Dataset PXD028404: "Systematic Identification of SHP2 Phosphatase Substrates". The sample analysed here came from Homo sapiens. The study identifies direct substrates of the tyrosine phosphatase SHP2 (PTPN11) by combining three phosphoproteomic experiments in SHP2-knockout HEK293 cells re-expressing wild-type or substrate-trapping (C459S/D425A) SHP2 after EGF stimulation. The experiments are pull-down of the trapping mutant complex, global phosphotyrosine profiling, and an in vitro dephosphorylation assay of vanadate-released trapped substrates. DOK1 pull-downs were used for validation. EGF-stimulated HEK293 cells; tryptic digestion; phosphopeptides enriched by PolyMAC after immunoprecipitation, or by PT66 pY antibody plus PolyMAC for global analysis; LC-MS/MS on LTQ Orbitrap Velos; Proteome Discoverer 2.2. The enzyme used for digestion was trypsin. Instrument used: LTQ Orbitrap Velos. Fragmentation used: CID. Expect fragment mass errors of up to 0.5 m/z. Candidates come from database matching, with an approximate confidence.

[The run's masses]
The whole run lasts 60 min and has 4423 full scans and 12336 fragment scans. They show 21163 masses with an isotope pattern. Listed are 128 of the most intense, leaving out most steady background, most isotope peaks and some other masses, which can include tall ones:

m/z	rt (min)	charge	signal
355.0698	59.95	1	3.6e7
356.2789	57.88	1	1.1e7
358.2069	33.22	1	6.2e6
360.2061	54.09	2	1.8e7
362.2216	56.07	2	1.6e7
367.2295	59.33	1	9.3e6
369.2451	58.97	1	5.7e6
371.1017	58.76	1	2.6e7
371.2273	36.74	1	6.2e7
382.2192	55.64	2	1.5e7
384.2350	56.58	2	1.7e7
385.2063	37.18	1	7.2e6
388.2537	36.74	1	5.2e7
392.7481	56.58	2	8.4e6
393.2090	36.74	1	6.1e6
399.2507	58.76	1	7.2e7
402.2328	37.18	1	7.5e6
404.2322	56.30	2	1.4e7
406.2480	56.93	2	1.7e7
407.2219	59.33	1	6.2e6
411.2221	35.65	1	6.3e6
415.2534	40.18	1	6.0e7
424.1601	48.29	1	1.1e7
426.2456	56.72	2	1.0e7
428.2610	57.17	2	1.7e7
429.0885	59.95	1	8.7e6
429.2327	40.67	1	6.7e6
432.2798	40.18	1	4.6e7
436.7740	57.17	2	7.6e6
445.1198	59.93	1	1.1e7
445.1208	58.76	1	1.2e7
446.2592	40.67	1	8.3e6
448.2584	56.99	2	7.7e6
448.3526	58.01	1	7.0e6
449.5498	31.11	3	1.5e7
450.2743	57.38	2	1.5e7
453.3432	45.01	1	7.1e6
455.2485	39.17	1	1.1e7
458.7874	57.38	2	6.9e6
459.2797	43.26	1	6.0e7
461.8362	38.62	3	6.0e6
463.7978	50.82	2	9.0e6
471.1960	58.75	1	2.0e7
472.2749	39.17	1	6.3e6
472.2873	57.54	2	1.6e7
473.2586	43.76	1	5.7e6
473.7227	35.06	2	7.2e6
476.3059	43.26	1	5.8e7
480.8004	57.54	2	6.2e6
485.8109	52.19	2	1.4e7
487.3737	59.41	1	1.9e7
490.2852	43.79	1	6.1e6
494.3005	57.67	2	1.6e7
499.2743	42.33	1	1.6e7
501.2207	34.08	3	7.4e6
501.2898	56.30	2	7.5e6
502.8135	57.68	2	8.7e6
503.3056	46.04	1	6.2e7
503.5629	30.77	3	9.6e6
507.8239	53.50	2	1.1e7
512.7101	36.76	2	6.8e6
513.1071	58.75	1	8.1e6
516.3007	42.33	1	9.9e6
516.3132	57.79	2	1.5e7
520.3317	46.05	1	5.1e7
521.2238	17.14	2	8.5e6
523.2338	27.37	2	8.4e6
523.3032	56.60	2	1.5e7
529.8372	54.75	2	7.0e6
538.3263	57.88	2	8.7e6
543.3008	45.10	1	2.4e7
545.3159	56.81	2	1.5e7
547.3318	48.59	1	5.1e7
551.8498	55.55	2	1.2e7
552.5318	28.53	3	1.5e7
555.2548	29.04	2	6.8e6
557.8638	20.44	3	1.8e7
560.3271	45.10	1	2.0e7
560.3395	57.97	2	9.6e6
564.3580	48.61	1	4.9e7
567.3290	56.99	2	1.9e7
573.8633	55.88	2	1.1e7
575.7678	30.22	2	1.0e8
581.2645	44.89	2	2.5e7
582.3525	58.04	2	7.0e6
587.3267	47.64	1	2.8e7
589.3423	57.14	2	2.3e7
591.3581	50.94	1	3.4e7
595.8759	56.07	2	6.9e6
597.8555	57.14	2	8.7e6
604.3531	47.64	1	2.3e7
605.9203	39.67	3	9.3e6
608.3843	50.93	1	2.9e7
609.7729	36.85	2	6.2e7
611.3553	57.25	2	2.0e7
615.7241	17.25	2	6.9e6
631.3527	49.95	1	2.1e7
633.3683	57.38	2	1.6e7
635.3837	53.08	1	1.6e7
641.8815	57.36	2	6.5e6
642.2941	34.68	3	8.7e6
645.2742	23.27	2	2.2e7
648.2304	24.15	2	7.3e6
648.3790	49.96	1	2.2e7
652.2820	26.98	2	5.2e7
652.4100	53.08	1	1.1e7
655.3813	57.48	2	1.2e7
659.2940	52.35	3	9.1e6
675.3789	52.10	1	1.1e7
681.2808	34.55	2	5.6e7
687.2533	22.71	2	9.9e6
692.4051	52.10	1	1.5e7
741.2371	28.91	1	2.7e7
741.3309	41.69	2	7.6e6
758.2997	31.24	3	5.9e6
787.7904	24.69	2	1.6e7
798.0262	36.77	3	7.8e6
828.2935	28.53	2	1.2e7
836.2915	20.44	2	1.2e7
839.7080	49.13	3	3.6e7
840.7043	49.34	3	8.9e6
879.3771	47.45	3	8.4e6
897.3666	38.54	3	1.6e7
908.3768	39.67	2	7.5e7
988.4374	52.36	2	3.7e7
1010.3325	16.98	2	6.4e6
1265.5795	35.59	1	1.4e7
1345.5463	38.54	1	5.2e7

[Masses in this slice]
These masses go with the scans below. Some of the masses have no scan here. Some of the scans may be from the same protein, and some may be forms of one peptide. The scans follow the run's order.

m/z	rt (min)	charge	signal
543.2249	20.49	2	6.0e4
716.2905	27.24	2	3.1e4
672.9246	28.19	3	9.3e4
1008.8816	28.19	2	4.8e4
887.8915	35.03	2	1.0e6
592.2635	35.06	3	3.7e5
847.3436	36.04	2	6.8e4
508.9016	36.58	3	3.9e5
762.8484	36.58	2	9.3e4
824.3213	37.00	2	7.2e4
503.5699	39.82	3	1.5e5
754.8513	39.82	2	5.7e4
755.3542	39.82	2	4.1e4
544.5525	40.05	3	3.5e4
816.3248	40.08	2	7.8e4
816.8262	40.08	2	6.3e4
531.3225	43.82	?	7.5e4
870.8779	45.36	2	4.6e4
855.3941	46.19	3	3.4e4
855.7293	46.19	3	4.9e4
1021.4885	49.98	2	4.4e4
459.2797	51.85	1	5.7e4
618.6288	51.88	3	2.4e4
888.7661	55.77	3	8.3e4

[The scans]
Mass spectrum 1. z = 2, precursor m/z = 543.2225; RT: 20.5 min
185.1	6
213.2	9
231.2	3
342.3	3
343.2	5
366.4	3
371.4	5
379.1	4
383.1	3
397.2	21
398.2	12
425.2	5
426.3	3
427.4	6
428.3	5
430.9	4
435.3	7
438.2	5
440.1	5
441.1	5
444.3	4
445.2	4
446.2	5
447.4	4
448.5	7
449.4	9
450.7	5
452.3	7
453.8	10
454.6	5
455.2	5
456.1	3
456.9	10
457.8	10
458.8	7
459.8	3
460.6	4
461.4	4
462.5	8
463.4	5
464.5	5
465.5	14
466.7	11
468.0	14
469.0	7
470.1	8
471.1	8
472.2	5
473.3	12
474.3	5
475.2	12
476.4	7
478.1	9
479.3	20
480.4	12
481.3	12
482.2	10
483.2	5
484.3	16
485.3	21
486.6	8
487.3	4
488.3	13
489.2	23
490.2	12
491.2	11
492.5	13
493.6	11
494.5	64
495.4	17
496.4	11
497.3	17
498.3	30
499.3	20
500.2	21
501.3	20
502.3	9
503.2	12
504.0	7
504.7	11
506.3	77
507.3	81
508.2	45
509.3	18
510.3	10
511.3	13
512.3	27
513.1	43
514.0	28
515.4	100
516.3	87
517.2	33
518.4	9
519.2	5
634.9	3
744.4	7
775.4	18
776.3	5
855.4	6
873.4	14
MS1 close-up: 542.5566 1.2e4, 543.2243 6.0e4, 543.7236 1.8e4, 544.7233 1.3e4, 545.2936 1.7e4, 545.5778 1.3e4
Best candidate: VLEDEEGS(+79.97)K
ID confidence: 0.90
Source protein: Exosome complex component RRP42 (EXOSC7, Q15024)
Assignments:
* 185.1 = a2
* 213.2 = b2
* 342.3 = b3
* 494.5 = p-98(2+)
* 500.2 = y4
* 775.4 = y7-98
* 776.3 = y7-98 iso1
* 873.4 = y7

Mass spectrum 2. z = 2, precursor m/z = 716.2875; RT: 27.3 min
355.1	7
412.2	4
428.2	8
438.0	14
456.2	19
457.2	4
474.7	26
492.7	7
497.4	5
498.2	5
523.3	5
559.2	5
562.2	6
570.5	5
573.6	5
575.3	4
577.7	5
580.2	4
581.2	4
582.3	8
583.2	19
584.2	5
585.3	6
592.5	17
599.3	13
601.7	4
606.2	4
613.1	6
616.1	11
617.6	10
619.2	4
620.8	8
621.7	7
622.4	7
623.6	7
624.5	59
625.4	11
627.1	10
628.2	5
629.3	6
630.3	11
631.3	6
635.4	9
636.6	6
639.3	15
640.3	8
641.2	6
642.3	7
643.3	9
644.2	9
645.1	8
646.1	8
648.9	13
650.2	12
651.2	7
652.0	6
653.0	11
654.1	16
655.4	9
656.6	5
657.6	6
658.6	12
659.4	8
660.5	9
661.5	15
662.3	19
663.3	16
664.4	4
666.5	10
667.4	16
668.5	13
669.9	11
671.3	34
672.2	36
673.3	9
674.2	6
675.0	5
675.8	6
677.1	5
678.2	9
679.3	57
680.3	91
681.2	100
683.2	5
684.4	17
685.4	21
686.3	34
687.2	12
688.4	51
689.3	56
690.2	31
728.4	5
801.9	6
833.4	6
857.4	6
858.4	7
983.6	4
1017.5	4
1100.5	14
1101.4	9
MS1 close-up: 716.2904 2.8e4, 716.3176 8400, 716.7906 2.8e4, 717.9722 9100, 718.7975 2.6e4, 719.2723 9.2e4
Best candidate: AIM(+15.99)Y(+79.97)EETTYSK
ID confidence: 0.99
Source protein: DNA mismatch repair protein Msh6 (MSH6, P52701)
Assignments:
* 498.2 = y4
* 575.3 = b4
* 582.3 = y5-17
* 599.3 = y5
* 624.5 = y9(2+)
* 681.2 = y10(2+)
* 728.4 = y6
* 833.4 = b6
* 857.4 = y7
* 1017.5 = b8-18
* 1100.5 = y8
* 1101.4 = y8 iso1

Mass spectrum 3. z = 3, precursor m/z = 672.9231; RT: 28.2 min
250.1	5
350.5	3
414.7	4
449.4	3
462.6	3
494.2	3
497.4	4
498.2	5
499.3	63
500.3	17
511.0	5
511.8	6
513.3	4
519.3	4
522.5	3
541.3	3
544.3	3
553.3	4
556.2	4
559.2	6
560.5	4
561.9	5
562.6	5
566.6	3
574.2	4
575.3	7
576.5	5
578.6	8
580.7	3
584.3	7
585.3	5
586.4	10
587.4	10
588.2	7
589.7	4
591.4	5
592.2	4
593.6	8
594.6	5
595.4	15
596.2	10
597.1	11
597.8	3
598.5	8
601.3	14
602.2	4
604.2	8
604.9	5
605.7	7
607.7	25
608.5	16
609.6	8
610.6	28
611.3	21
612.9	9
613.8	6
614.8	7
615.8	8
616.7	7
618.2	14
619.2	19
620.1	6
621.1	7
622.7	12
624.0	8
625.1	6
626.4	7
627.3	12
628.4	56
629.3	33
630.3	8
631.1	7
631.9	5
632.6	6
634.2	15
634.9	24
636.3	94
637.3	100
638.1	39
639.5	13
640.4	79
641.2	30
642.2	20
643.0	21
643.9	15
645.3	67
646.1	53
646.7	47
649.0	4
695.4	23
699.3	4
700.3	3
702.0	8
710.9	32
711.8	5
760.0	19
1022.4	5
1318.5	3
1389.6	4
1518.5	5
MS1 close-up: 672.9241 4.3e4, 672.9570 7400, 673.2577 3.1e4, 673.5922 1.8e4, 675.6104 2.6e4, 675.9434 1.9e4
Best candidate: (-17.03)-QAREES(+79.97)EES(+79.97)EAEPVQR
ID confidence: 0.99
Source protein: HIRA-interacting protein 3 (HIRIP3, Q9BW71)
Assignments:
* 449.4 = y8-98(2+)
* 462.6 = b8-98(2+)
* 498.2 = y8(2+)
* 499.3 = y4
* 500.3 = y4 iso1
* 511.8 = b8(2+)
* 578.6 = y10-98(2+)
* 586.4 = b9-18(2+)
* 595.4 = b9(2+)
* 597.1 = b5
* 610.6 = b10-98(2+)
* 627.3 = y10(2+)
* 628.4 = y5
* 636.3 = y15(3+)
* 640.4 = p-98(3+)
* 646.1 = b11-98(2+)
* 695.4 = b11(2+)
* 699.3 = y6
* 710.9 = y11(2+) or b12-98(2+)
* 760.0 = b12(2+)
* 1022.4 = b8
* 1318.5 = b10
* 1389.6 = b11
* 1518.5 = b12

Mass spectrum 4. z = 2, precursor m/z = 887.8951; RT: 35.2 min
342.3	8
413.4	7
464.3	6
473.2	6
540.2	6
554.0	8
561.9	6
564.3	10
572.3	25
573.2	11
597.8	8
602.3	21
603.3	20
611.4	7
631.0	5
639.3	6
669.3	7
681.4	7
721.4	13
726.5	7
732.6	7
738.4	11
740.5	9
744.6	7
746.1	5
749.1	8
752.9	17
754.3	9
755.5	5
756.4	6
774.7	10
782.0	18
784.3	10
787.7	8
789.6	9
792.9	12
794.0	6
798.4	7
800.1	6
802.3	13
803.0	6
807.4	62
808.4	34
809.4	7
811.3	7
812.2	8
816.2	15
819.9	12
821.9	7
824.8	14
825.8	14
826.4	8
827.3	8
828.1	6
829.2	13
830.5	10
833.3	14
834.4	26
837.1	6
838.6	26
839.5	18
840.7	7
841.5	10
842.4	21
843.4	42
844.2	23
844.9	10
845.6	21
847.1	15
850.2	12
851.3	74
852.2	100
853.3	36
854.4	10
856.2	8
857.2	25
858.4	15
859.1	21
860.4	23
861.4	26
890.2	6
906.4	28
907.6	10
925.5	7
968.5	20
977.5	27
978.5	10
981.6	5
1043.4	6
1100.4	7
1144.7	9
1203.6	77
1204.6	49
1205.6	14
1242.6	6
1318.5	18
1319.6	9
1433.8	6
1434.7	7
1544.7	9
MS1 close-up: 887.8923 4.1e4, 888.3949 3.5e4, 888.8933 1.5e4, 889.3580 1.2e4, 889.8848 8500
Best candidate: VIEDDPEAVY(+79.97)TTTGGK
ID confidence: 0.90
Source protein: Ephrin type-A receptor 7 (EPHA7, Q15375)
Assignments:
* 342.3 = b3
* 564.3 = y6
* 572.3 = b5
* 573.2 = b5 iso1
* 602.3 = y11(2+)
* 669.3 = b6
* 782.0 = y14(2+)
* 798.4 = b7
* 807.4 = y7
* 808.4 = y7 iso1
* 838.6 = y15(2+)
* 841.5 = a8
* 851.3 = b8-18
* 906.4 = y8
* 907.6 = y8 iso1
* 968.5 = b9
* 977.5 = y9
* 978.5 = y9 iso1
* 1203.6 = y11
* 1204.6 = y11 iso1
* 1318.5 = y12
* 1319.6 = y12 iso1
* 1433.8 = y13

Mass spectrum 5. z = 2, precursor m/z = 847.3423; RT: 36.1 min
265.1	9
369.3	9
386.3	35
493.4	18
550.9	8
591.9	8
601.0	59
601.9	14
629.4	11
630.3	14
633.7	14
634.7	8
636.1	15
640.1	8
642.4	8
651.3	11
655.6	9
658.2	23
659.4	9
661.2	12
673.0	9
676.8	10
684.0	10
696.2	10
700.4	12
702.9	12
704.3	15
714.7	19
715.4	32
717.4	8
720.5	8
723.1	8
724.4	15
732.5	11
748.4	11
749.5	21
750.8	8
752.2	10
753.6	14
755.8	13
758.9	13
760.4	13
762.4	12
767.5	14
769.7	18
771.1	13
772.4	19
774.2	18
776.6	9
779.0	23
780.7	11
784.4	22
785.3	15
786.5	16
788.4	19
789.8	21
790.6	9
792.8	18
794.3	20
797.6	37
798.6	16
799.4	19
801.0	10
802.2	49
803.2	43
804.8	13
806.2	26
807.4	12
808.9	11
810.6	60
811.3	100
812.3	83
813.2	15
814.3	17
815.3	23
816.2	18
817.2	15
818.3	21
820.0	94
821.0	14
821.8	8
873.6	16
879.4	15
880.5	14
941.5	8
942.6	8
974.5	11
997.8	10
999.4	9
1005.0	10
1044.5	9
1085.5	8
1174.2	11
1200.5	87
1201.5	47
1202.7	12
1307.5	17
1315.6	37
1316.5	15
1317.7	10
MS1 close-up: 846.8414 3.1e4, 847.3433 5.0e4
Best candidate: TYIDPETY(+79.97)EDPNR via the M+1 peak
ID confidence: 0.99
Source protein: Ephrin type-A receptor 7 (EPHA7, Q15375)
Assignments:
* 265.1 = b2
* 386.3 = y3
* 493.4 = b4
* 591.9 = y9-18(2+)
* 601.0 = y9(2+)
* 630.3 = y5
* 974.5 = y7
* 1085.5 = y8-18
* 1200.5 = y9
* 1201.5 = y9 iso1
* 1307.5 = b10
* 1315.6 = y10
* 1316.5 = y10 iso1

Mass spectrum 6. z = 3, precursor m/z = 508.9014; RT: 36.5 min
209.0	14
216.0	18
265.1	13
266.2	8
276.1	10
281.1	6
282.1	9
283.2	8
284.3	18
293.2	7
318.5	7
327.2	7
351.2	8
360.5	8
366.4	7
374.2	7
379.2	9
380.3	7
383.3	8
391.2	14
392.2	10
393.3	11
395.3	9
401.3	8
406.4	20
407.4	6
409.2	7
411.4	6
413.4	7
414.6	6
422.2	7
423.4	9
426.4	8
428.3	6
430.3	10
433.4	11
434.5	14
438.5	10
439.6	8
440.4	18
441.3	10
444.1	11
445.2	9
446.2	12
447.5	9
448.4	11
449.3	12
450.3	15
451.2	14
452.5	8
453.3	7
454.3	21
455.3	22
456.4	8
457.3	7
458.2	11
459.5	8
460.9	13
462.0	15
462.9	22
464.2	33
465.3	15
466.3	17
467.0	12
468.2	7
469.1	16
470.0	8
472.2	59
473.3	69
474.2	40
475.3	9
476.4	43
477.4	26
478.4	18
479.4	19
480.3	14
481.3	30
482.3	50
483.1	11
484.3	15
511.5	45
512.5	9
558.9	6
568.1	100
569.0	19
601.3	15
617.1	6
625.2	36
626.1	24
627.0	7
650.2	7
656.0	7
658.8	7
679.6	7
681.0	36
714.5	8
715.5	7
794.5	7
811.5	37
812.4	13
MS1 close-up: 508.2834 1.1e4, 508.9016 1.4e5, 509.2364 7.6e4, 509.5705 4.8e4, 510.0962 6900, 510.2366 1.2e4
Best candidate: M(+15.99)QDIPIY(+79.97)ANVHK
ID confidence: 0.99
Source protein: Arf-GAP with Rho-GAP domain, ANK repeat and PH domain-containing protein 2 (ARAP2, Q8WZ64)
Assignments:
* 276.1 = b2
* 284.3 = y2
* 374.2 = b3-17
* 383.3 = y3
* 391.2 = b3
* 406.4 = y6(2+)
* 462.9 = y7(2+)
* 479.4 = b7(2+) or y4-18
* 511.5 = y8(2+)
* 568.1 = y9(2+)
* 601.3 = b5
* 625.2 = y10(2+)
* 714.5 = b6
* 811.5 = y6
* 812.4 = y6 iso1

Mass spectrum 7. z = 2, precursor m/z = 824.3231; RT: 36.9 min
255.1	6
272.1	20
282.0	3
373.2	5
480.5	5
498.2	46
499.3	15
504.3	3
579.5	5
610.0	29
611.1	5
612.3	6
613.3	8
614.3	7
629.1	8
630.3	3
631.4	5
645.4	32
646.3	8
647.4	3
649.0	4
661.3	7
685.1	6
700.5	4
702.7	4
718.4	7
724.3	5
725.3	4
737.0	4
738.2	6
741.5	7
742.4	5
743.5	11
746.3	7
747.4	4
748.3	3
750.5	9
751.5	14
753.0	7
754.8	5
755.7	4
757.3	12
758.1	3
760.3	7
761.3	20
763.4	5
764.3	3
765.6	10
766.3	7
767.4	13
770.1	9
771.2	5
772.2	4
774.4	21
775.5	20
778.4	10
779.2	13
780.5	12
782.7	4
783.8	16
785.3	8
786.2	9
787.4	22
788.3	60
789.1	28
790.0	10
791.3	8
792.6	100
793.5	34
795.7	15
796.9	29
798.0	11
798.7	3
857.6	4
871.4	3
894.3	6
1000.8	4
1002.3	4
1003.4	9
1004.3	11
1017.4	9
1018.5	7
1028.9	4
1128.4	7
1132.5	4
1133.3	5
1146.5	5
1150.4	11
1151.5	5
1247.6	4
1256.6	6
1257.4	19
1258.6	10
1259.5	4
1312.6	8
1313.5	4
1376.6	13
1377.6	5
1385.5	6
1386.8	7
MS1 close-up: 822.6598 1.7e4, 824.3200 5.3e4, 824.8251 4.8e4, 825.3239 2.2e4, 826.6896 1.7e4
Best candidate: M(+15.99)PEQEY(+79.97)EFPEPR
ID confidence: 0.99
Source protein: Anthrax toxin receptor 1 (ANTXR1, Q9H6X2)
Assignments:
* 255.1 = y2-17
* 272.1 = y2
* 498.2 = y4
* 499.3 = y4 iso1
* 613.3 = b5-18
* 631.4 = b5
* 645.4 = y5
* 646.3 = y5 iso1
* 757.3 = y6-17
* 758.1 = y6-17 iso1
* 774.4 = y6
* 1003.4 = b7
* 1017.4 = y7
* 1018.5 = y7 iso1
* 1128.4 = y8-18
* 1132.5 = b8-18
* 1146.5 = y8
* 1150.4 = b8
* 1151.5 = b8 iso1
* 1247.6 = b9
* 1256.6 = y9-18
* 1257.4 = y9-17
* 1258.6 = y9-17 iso1
* 1376.6 = b10
* 1377.6 = b10 iso1
* 1385.5 = y10-18

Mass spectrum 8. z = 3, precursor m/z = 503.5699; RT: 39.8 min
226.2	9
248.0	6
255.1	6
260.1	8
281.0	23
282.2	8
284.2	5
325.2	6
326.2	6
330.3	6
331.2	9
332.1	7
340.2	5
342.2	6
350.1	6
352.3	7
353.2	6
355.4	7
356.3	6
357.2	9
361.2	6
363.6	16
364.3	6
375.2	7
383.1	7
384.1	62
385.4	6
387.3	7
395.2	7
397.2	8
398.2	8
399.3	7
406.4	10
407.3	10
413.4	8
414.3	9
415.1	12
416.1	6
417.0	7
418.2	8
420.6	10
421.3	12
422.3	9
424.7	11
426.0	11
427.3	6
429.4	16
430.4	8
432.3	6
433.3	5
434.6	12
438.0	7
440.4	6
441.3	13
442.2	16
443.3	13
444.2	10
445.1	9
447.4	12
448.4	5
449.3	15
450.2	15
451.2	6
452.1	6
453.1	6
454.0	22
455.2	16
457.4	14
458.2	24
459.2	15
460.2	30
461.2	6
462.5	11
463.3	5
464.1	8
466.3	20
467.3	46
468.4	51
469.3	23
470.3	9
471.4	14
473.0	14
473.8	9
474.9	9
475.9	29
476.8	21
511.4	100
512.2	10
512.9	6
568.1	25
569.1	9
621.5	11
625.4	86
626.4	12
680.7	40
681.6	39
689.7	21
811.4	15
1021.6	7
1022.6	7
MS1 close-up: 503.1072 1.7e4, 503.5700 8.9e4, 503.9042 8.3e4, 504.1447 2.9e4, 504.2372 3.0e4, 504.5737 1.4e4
Relative to scan 6, this peptide measures about 15.99 Da lighter. The peaks in common include scan 6's y2, y6, y6(2+), y8(2+) and y10(2+). Shifted by that mass: that scan's b2 to 260.1, b3 to 375.2.
Best candidate: MQDIPIY(+79.97)ANVHK
ID confidence: 0.99
Source protein: Arf-GAP with Rho-GAP domain, ANK repeat and PH domain-containing protein 2 (ARAP2, Q8WZ64)
Assignments:
* 260.1 = b2
* 284.2 = y2
* 375.2 = b3
* 406.4 = y6(2+)
* 460.2 = y11(3+) or a4
* 471.4 = b7(2+)
* 511.4 = y8(2+)
* 625.4 = y10(2+)
* 689.7 = y11(2+)
* 811.4 = y6
* 1021.6 = y8

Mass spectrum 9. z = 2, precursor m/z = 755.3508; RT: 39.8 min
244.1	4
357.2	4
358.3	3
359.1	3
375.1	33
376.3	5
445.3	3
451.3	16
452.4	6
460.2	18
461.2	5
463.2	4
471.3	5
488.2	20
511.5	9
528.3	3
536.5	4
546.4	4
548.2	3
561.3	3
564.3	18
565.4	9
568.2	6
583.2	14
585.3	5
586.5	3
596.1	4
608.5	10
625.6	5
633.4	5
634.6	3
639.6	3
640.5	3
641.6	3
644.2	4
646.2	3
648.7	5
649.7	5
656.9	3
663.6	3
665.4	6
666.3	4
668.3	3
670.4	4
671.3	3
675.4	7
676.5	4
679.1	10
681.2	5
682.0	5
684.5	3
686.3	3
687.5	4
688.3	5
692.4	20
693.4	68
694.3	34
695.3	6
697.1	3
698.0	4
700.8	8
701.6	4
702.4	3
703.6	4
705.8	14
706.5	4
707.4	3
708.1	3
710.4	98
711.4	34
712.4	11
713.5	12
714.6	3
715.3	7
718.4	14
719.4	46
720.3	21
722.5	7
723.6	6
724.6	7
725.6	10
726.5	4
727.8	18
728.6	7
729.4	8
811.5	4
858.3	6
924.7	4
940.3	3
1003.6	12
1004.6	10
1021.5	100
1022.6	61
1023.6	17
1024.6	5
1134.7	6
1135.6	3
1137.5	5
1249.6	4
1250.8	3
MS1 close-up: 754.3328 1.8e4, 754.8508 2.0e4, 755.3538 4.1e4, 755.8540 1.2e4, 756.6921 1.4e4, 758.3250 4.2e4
Best candidate: MQDIPIY(+79.97)ANVHK via the M+1 peak
ID confidence: 0.99
Source protein: Arf-GAP with Rho-GAP domain, ANK repeat and PH domain-containing protein 2 (ARAP2, Q8WZ64)
Assignments:
* 357.2 = b3-18
* 375.1 = b3
* 376.3 = b3 iso1
* 460.2 = a4
* 471.3 = b4-17
* 488.2 = b4
* 511.5 = y8(2+)
* 585.3 = b5
* 1021.5 = y8
* 1022.6 = y8 iso1
* 1134.7 = y9
* 1135.6 = y9 iso1
* 1249.6 = y10
* 1250.8 = y10 iso1

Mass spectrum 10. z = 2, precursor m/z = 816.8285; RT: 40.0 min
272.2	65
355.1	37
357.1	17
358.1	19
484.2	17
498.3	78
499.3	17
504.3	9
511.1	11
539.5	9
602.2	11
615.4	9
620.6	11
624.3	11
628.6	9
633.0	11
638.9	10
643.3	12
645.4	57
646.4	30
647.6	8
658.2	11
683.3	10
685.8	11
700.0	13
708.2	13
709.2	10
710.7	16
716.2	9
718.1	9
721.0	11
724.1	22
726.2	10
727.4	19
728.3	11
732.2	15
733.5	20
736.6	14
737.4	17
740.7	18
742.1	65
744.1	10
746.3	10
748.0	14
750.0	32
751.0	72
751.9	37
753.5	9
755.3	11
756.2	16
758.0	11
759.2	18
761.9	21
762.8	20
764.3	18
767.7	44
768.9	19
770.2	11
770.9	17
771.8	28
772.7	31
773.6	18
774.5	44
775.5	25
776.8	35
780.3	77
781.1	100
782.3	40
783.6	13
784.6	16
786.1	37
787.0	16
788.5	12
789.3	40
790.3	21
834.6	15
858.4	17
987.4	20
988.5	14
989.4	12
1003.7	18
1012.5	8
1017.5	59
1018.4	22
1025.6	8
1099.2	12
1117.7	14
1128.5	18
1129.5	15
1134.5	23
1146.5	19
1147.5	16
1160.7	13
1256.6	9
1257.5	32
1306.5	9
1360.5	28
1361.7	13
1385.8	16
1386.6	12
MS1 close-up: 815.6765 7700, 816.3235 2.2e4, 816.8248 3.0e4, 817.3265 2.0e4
Best candidate: MPEQEY(+79.97)EFPEPR via the M+1 peak
ID confidence: 0.99
Source protein: Anthrax toxin receptor 1 (ANTXR1, Q9H6X2)
Assignments:
* 272.2 = y2
* 358.1 = b3
* 498.3 = y4
* 499.3 = y4 iso1
* 615.4 = b5
* 645.4 = y5
* 646.4 = y5 iso1
* 751.0 = y11(2+)
* 774.5 = y6
* 775.5 = y6 iso1
* 858.4 = b6
* 987.4 = b7
* 988.5 = b7 iso1
* 1017.5 = y7
* 1018.4 = y7 iso1
* 1128.5 = y8-18
* 1129.5 = y8-18 iso1
* 1134.5 = b8
* 1146.5 = y8
* 1147.5 = y8 iso1
* 1256.6 = y9-18
* 1360.5 = b10
* 1361.7 = b10 iso1

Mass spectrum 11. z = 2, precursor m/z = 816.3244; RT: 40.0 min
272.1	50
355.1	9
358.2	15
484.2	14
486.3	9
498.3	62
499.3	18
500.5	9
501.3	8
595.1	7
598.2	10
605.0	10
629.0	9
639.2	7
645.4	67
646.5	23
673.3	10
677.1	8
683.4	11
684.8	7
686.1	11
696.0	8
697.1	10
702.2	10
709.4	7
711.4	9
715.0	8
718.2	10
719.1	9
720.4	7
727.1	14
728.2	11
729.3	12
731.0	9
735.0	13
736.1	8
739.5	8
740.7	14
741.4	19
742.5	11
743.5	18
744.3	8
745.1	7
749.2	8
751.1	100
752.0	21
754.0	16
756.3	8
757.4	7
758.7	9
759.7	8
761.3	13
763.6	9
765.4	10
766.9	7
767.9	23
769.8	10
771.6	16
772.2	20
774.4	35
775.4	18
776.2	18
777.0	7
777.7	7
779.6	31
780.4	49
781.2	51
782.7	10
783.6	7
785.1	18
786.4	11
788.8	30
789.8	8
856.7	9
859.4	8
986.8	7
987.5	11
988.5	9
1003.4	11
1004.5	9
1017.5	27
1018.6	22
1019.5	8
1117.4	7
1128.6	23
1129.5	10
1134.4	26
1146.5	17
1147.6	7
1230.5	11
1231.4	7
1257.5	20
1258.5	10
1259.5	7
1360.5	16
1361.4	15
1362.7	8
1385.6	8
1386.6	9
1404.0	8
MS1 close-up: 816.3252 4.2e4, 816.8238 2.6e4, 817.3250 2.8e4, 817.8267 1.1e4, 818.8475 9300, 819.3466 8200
Against scan 7, this peptide measures about 16.00 Da lighter. Recurring here: that scan's y2, y4, y5, y6, y7 and y8. Shifted by that mass: scan 7's b7 to 987.5, b8 to 1134.4, b10 to 1360.5.
Best candidate: MPEQEY(+79.97)EFPEPR
ID confidence: 0.99
Source protein: Anthrax toxin receptor 1 (ANTXR1, Q9H6X2)
Assignments:
* 272.1 = y2
* 358.2 = b3
* 486.3 = b4
* 498.3 = y4
* 499.3 = y4 iso1
* 598.2 = b5-17
* 645.4 = y5
* 646.5 = y5 iso1
* 751.1 = y11(2+)
* 774.4 = y6
* 775.4 = y6 iso1
* 987.5 = b7
* 988.5 = b7 iso1
* 1017.5 = y7
* 1018.6 = y7 iso1
* 1117.4 = b8-17
* 1134.4 = b8
* 1146.5 = y8
* 1147.6 = y8 iso1
* 1257.5 = y9-17
* 1258.5 = y9-17 iso1
* 1360.5 = b10
* 1361.4 = b10 iso1
* 1385.6 = y10-18

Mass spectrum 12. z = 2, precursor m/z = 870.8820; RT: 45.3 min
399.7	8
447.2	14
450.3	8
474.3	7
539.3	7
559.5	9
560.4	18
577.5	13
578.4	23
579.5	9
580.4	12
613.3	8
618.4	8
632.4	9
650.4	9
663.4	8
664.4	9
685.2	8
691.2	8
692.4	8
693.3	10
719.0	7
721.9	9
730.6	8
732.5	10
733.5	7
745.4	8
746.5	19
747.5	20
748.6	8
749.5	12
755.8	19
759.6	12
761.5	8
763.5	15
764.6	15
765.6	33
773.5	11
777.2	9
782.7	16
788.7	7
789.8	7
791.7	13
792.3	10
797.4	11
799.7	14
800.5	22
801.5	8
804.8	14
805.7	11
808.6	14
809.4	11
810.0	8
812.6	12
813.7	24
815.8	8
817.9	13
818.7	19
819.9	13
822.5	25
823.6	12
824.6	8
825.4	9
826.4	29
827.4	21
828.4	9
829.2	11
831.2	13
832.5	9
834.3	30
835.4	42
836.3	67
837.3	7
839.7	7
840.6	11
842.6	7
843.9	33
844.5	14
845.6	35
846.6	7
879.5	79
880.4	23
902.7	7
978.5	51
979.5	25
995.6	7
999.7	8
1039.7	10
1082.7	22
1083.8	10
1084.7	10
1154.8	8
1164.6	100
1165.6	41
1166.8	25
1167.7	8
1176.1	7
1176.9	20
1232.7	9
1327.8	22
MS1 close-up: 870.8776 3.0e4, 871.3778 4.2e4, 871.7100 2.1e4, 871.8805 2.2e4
Best candidate: VLNSYWVGEDSTY(+79.97)K
ID confidence: 0.85
Competing matches: VLNSYWVGEDS(+79.97)TYK (prob. 0.10); VLNSYWVGEDST(+79.97)YK (prob. 0.05)
Localization is not certain.
Source protein: Large ribosomal subunit protein eL15 (RPL15, P61313)
Assignments, taking the likeliest candidate:
* 474.3 = y3-17
* 560.4 = b5-17 or y4-18
* 577.5 = b5
* 578.4 = y4
* 579.5 = y4 iso1
* 664.4 = y10(2+)
* 693.3 = y5
* 745.4 = b6-18
* 746.5 = b6-17
* 763.5 = b6
* 822.5 = y6
* 823.6 = y6 iso1
* 845.6 = b7-17
* 846.6 = b7-17 iso1
* 879.5 = y7
* 880.4 = y7 iso1
* 902.7 = b8-17
* 978.5 = y8
* 979.5 = y8 iso1
* 1164.6 = y9
* 1165.6 = y9 iso1
* 1232.7 = b11-18
* 1327.8 = y10

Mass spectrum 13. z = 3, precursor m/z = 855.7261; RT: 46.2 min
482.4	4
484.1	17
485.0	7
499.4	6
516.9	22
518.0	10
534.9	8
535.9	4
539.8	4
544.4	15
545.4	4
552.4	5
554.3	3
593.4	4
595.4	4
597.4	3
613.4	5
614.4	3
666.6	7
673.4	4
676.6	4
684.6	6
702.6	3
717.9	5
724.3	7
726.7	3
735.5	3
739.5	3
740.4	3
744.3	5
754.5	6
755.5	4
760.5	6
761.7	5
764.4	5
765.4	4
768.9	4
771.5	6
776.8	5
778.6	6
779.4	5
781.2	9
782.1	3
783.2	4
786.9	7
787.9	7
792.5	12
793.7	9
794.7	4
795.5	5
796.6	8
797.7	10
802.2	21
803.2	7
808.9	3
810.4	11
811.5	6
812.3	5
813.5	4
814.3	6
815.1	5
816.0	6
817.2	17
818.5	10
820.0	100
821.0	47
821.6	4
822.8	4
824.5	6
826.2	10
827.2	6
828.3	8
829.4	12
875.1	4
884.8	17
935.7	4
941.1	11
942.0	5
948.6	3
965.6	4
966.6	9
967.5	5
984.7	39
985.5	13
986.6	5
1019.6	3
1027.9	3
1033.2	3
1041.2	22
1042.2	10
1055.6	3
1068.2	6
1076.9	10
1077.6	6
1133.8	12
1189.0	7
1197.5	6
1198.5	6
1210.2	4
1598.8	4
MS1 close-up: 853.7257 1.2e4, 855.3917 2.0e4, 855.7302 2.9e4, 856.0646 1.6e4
Best candidate: VAELALSLS(+79.97)STSDDEPPSSVSHGAK via the M+1 peak
ID confidence: 0.35
Competing matches: VAELALSLSSTS(+79.97)DDEPPSSVSHGAK via the M+1 peak (prob. 0.15); VAELALSLSSTSDDEPPSS(+79.97)VSHGAK via the M+1 peak (prob. 0.10); VAELALSLSS(+79.97)TSDDEPPSSVSHGAK via the M+1 peak (prob. 0.10); anything else (prob. 0.30)
Localization is not certain.
Source protein: Cap-specific mRNA (nucleoside-2'-O-)-methyltransferase 1 (CMTR1, Q8N1G2), if the peptide is right
Assignments, taking the likeliest candidate:
* 484.1 = y10(2+) or b5
* 499.4 = y5
* 597.4 = b6
* 684.6 = b7
* 754.5 = y8-18
* 797.7 = b8
* 884.8 = y17(2+)
* 941.1 = y18(2+)
* 948.6 = y10-18
* 966.6 = y10
* 967.5 = y10 iso1
* 984.7 = y19(2+) or b20-98(2+)
* 1041.2 = y20(2+)
* 1076.9 = y21(2+) or b21(2+)
* 1598.8 = b15

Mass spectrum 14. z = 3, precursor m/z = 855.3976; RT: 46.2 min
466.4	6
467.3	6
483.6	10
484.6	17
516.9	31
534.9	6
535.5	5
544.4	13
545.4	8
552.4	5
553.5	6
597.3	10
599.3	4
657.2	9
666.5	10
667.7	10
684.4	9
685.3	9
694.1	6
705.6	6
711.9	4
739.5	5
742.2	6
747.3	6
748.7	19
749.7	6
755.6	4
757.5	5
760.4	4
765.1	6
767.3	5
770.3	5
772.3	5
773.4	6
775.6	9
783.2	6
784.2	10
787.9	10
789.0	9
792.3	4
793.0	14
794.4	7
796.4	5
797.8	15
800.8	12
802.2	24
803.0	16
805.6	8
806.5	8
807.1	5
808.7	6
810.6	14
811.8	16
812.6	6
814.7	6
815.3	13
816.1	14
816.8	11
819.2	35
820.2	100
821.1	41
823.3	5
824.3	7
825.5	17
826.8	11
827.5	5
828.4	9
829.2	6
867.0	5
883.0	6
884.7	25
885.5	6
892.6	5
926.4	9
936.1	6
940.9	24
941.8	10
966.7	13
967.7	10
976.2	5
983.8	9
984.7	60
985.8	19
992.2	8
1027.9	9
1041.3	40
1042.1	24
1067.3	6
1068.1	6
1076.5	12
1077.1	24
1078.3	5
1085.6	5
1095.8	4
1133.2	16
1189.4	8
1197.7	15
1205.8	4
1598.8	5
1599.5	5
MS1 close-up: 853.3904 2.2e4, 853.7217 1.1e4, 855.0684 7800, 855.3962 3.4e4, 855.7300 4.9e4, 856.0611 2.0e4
Best candidate: VAELALSLS(+79.97)STSDDEPPSSVSHGAK
ID confidence: 0.75
Competing matches: VAELALSLSS(+79.97)TSDDEPPSSVSHGAK (prob. 0.10); VAELALSLSSTS(+79.97)DDEPPSSVSHGAK (prob. 0.10)
Localization is not certain.
Source protein: Cap-specific mRNA (nucleoside-2'-O-)-methyltransferase 1 (CMTR1, Q8N1G2)
Assignments, taking the likeliest candidate:
* 484.6 = b5
* 666.5 = b7-18
* 748.7 = y15-18(2+)
* 755.6 = y8-17
* 757.5 = y15(2+)
* 797.8 = b8
* 884.7 = y17(2+)
* 966.7 = y10
* 967.7 = y10 iso1
* 992.2 = y20-98(2+)
* 1027.9 = y21-98(2+)
* 1041.3 = y20(2+)
* 1095.8 = y11
* 1133.2 = y22(2+)
* 1197.7 = y23(2+)
* 1598.8 = b15

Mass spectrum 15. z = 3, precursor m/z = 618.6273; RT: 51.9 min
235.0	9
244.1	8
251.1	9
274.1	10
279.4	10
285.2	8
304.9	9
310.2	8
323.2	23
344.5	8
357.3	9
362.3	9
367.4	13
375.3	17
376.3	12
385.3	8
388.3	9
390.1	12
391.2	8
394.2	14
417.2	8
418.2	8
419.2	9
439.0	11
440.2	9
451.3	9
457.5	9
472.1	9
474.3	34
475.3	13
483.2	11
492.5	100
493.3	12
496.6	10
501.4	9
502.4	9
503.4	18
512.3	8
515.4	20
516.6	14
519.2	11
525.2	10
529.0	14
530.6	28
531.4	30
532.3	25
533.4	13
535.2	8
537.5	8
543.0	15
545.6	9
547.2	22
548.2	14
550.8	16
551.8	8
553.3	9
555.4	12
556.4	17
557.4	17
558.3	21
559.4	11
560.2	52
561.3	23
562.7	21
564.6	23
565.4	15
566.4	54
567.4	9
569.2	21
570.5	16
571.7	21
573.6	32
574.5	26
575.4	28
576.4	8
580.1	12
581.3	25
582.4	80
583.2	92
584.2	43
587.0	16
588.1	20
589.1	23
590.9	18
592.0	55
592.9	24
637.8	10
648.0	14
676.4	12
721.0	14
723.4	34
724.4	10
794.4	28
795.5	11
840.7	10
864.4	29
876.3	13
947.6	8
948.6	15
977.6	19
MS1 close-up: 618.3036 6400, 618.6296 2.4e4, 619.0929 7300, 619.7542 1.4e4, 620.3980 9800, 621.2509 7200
Best candidate: LM(+15.99)NETTAVALAYGIY(+79.97)K
ID confidence: 0.90
Source protein: Heat shock 70 kDa protein 4 (HSPA4, P34932) (or a close relative)
Assignments:
* 375.3 = b3
* 390.1 = y2
* 439.0 = b8(2+)
* 474.3 = b9(2+)
* 503.4 = y3
* 560.2 = y4
* 561.3 = y4 iso1
* 566.4 = b11(2+)
* 648.0 = b12(2+)
* 723.4 = y5
* 724.4 = y5 iso1
* 794.4 = y6
* 795.5 = y6 iso1
* 876.3 = b8
* 947.6 = b9

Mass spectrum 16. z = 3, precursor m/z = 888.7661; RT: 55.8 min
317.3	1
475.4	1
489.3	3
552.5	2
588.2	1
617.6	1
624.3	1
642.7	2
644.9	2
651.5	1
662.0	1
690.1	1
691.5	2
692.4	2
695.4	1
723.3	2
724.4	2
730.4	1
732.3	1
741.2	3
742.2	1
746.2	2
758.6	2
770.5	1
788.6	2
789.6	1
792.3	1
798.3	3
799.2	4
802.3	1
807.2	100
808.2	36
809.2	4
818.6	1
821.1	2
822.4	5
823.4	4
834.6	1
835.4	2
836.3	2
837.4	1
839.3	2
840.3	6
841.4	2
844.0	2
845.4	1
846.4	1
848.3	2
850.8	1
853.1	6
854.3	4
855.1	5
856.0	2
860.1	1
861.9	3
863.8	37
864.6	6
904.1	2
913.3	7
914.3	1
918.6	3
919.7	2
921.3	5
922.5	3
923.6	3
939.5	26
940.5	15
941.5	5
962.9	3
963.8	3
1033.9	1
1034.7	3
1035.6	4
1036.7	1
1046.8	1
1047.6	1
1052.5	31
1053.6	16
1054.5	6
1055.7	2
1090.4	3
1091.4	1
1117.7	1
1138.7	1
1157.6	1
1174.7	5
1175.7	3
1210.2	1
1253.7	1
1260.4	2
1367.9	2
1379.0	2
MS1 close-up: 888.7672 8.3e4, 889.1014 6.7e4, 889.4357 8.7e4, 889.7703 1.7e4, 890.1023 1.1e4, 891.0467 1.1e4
Best candidate: no confident match

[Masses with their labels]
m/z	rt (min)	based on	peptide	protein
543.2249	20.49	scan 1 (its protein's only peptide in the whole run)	VLEDEEGS(+79.97)K	EXOSC7 (rests on one peptide)
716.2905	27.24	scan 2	AIM(+15.99)Y(+79.97)EETTYSK	MSH6
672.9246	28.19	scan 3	(-17.03)-QAREES(+79.97)EES(+79.97)EAEPVQR	HIRIP3
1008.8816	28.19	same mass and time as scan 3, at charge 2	(-17.03)-QAREES(+79.97)EES(+79.97)EAEPVQR	HIRIP3
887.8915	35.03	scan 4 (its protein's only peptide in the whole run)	VIEDDPEAVY(+79.97)TTTGGK	EPHA7 (rests on one peptide)
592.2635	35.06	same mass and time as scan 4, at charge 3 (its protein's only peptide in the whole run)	VIEDDPEAVY(+79.97)TTTGGK	EPHA7 (rests on one peptide)
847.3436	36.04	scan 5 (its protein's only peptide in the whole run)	TYIDPETY(+79.97)EDPNR via the M+1 peak	EPHA7 (rests on one peptide)
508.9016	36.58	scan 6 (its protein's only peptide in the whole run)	M(+15.99)QDIPIY(+79.97)ANVHK	ARAP2 (rests on one peptide)
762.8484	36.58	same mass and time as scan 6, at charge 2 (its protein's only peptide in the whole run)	M(+15.99)QDIPIY(+79.97)ANVHK	ARAP2 (rests on one peptide)
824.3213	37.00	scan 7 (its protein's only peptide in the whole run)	M(+15.99)PEQEY(+79.97)EFPEPR	ANTXR1 (rests on one peptide)
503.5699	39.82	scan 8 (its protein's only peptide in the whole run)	MQDIPIY(+79.97)ANVHK	ARAP2 (rests on one peptide)
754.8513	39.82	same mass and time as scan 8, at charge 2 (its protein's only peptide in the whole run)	MQDIPIY(+79.97)ANVHK	ARAP2 (rests on one peptide)
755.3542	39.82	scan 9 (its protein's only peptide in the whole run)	MQDIPIY(+79.97)ANVHK via the M+1 peak	ARAP2 (rests on one peptide)
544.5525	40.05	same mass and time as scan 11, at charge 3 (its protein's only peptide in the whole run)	MPEQEY(+79.97)EFPEPR	ANTXR1 (rests on one peptide)
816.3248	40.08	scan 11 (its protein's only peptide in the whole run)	MPEQEY(+79.97)EFPEPR	ANTXR1 (rests on one peptide)
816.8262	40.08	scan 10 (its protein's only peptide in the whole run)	MPEQEY(+79.97)EFPEPR via the M+1 peak	ANTXR1 (rests on one peptide)
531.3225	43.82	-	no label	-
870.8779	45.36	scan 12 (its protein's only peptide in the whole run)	VLNSYWVGEDSTY(+79.97)K (site uncertain)	RPL15 (rests on one peptide)
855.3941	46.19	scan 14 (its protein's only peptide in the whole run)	VAELALSLS(+79.97)STSDDEPPSSVSHGAK (site uncertain)	CMTR1 (rests on one peptide)
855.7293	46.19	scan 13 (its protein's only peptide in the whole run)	VAELALSLS(+79.97)STSDDEPPSSVSHGAK via the M+1 peak (only a guess)	CMTR1, if the peptide is right (rests on one peptide)
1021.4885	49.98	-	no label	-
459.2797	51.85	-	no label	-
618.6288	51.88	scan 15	LM(+15.99)NETTAVALAYGIY(+79.97)K	HSPA4 (or a close relative)
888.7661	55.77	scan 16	no label	-

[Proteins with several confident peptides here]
- Scans 4 and 5: 2 peptides of Ephrin type-A receptor 7 (EPHA7, Q15375). These scans cover residues 607-619 and 782-797 of its 998 residues.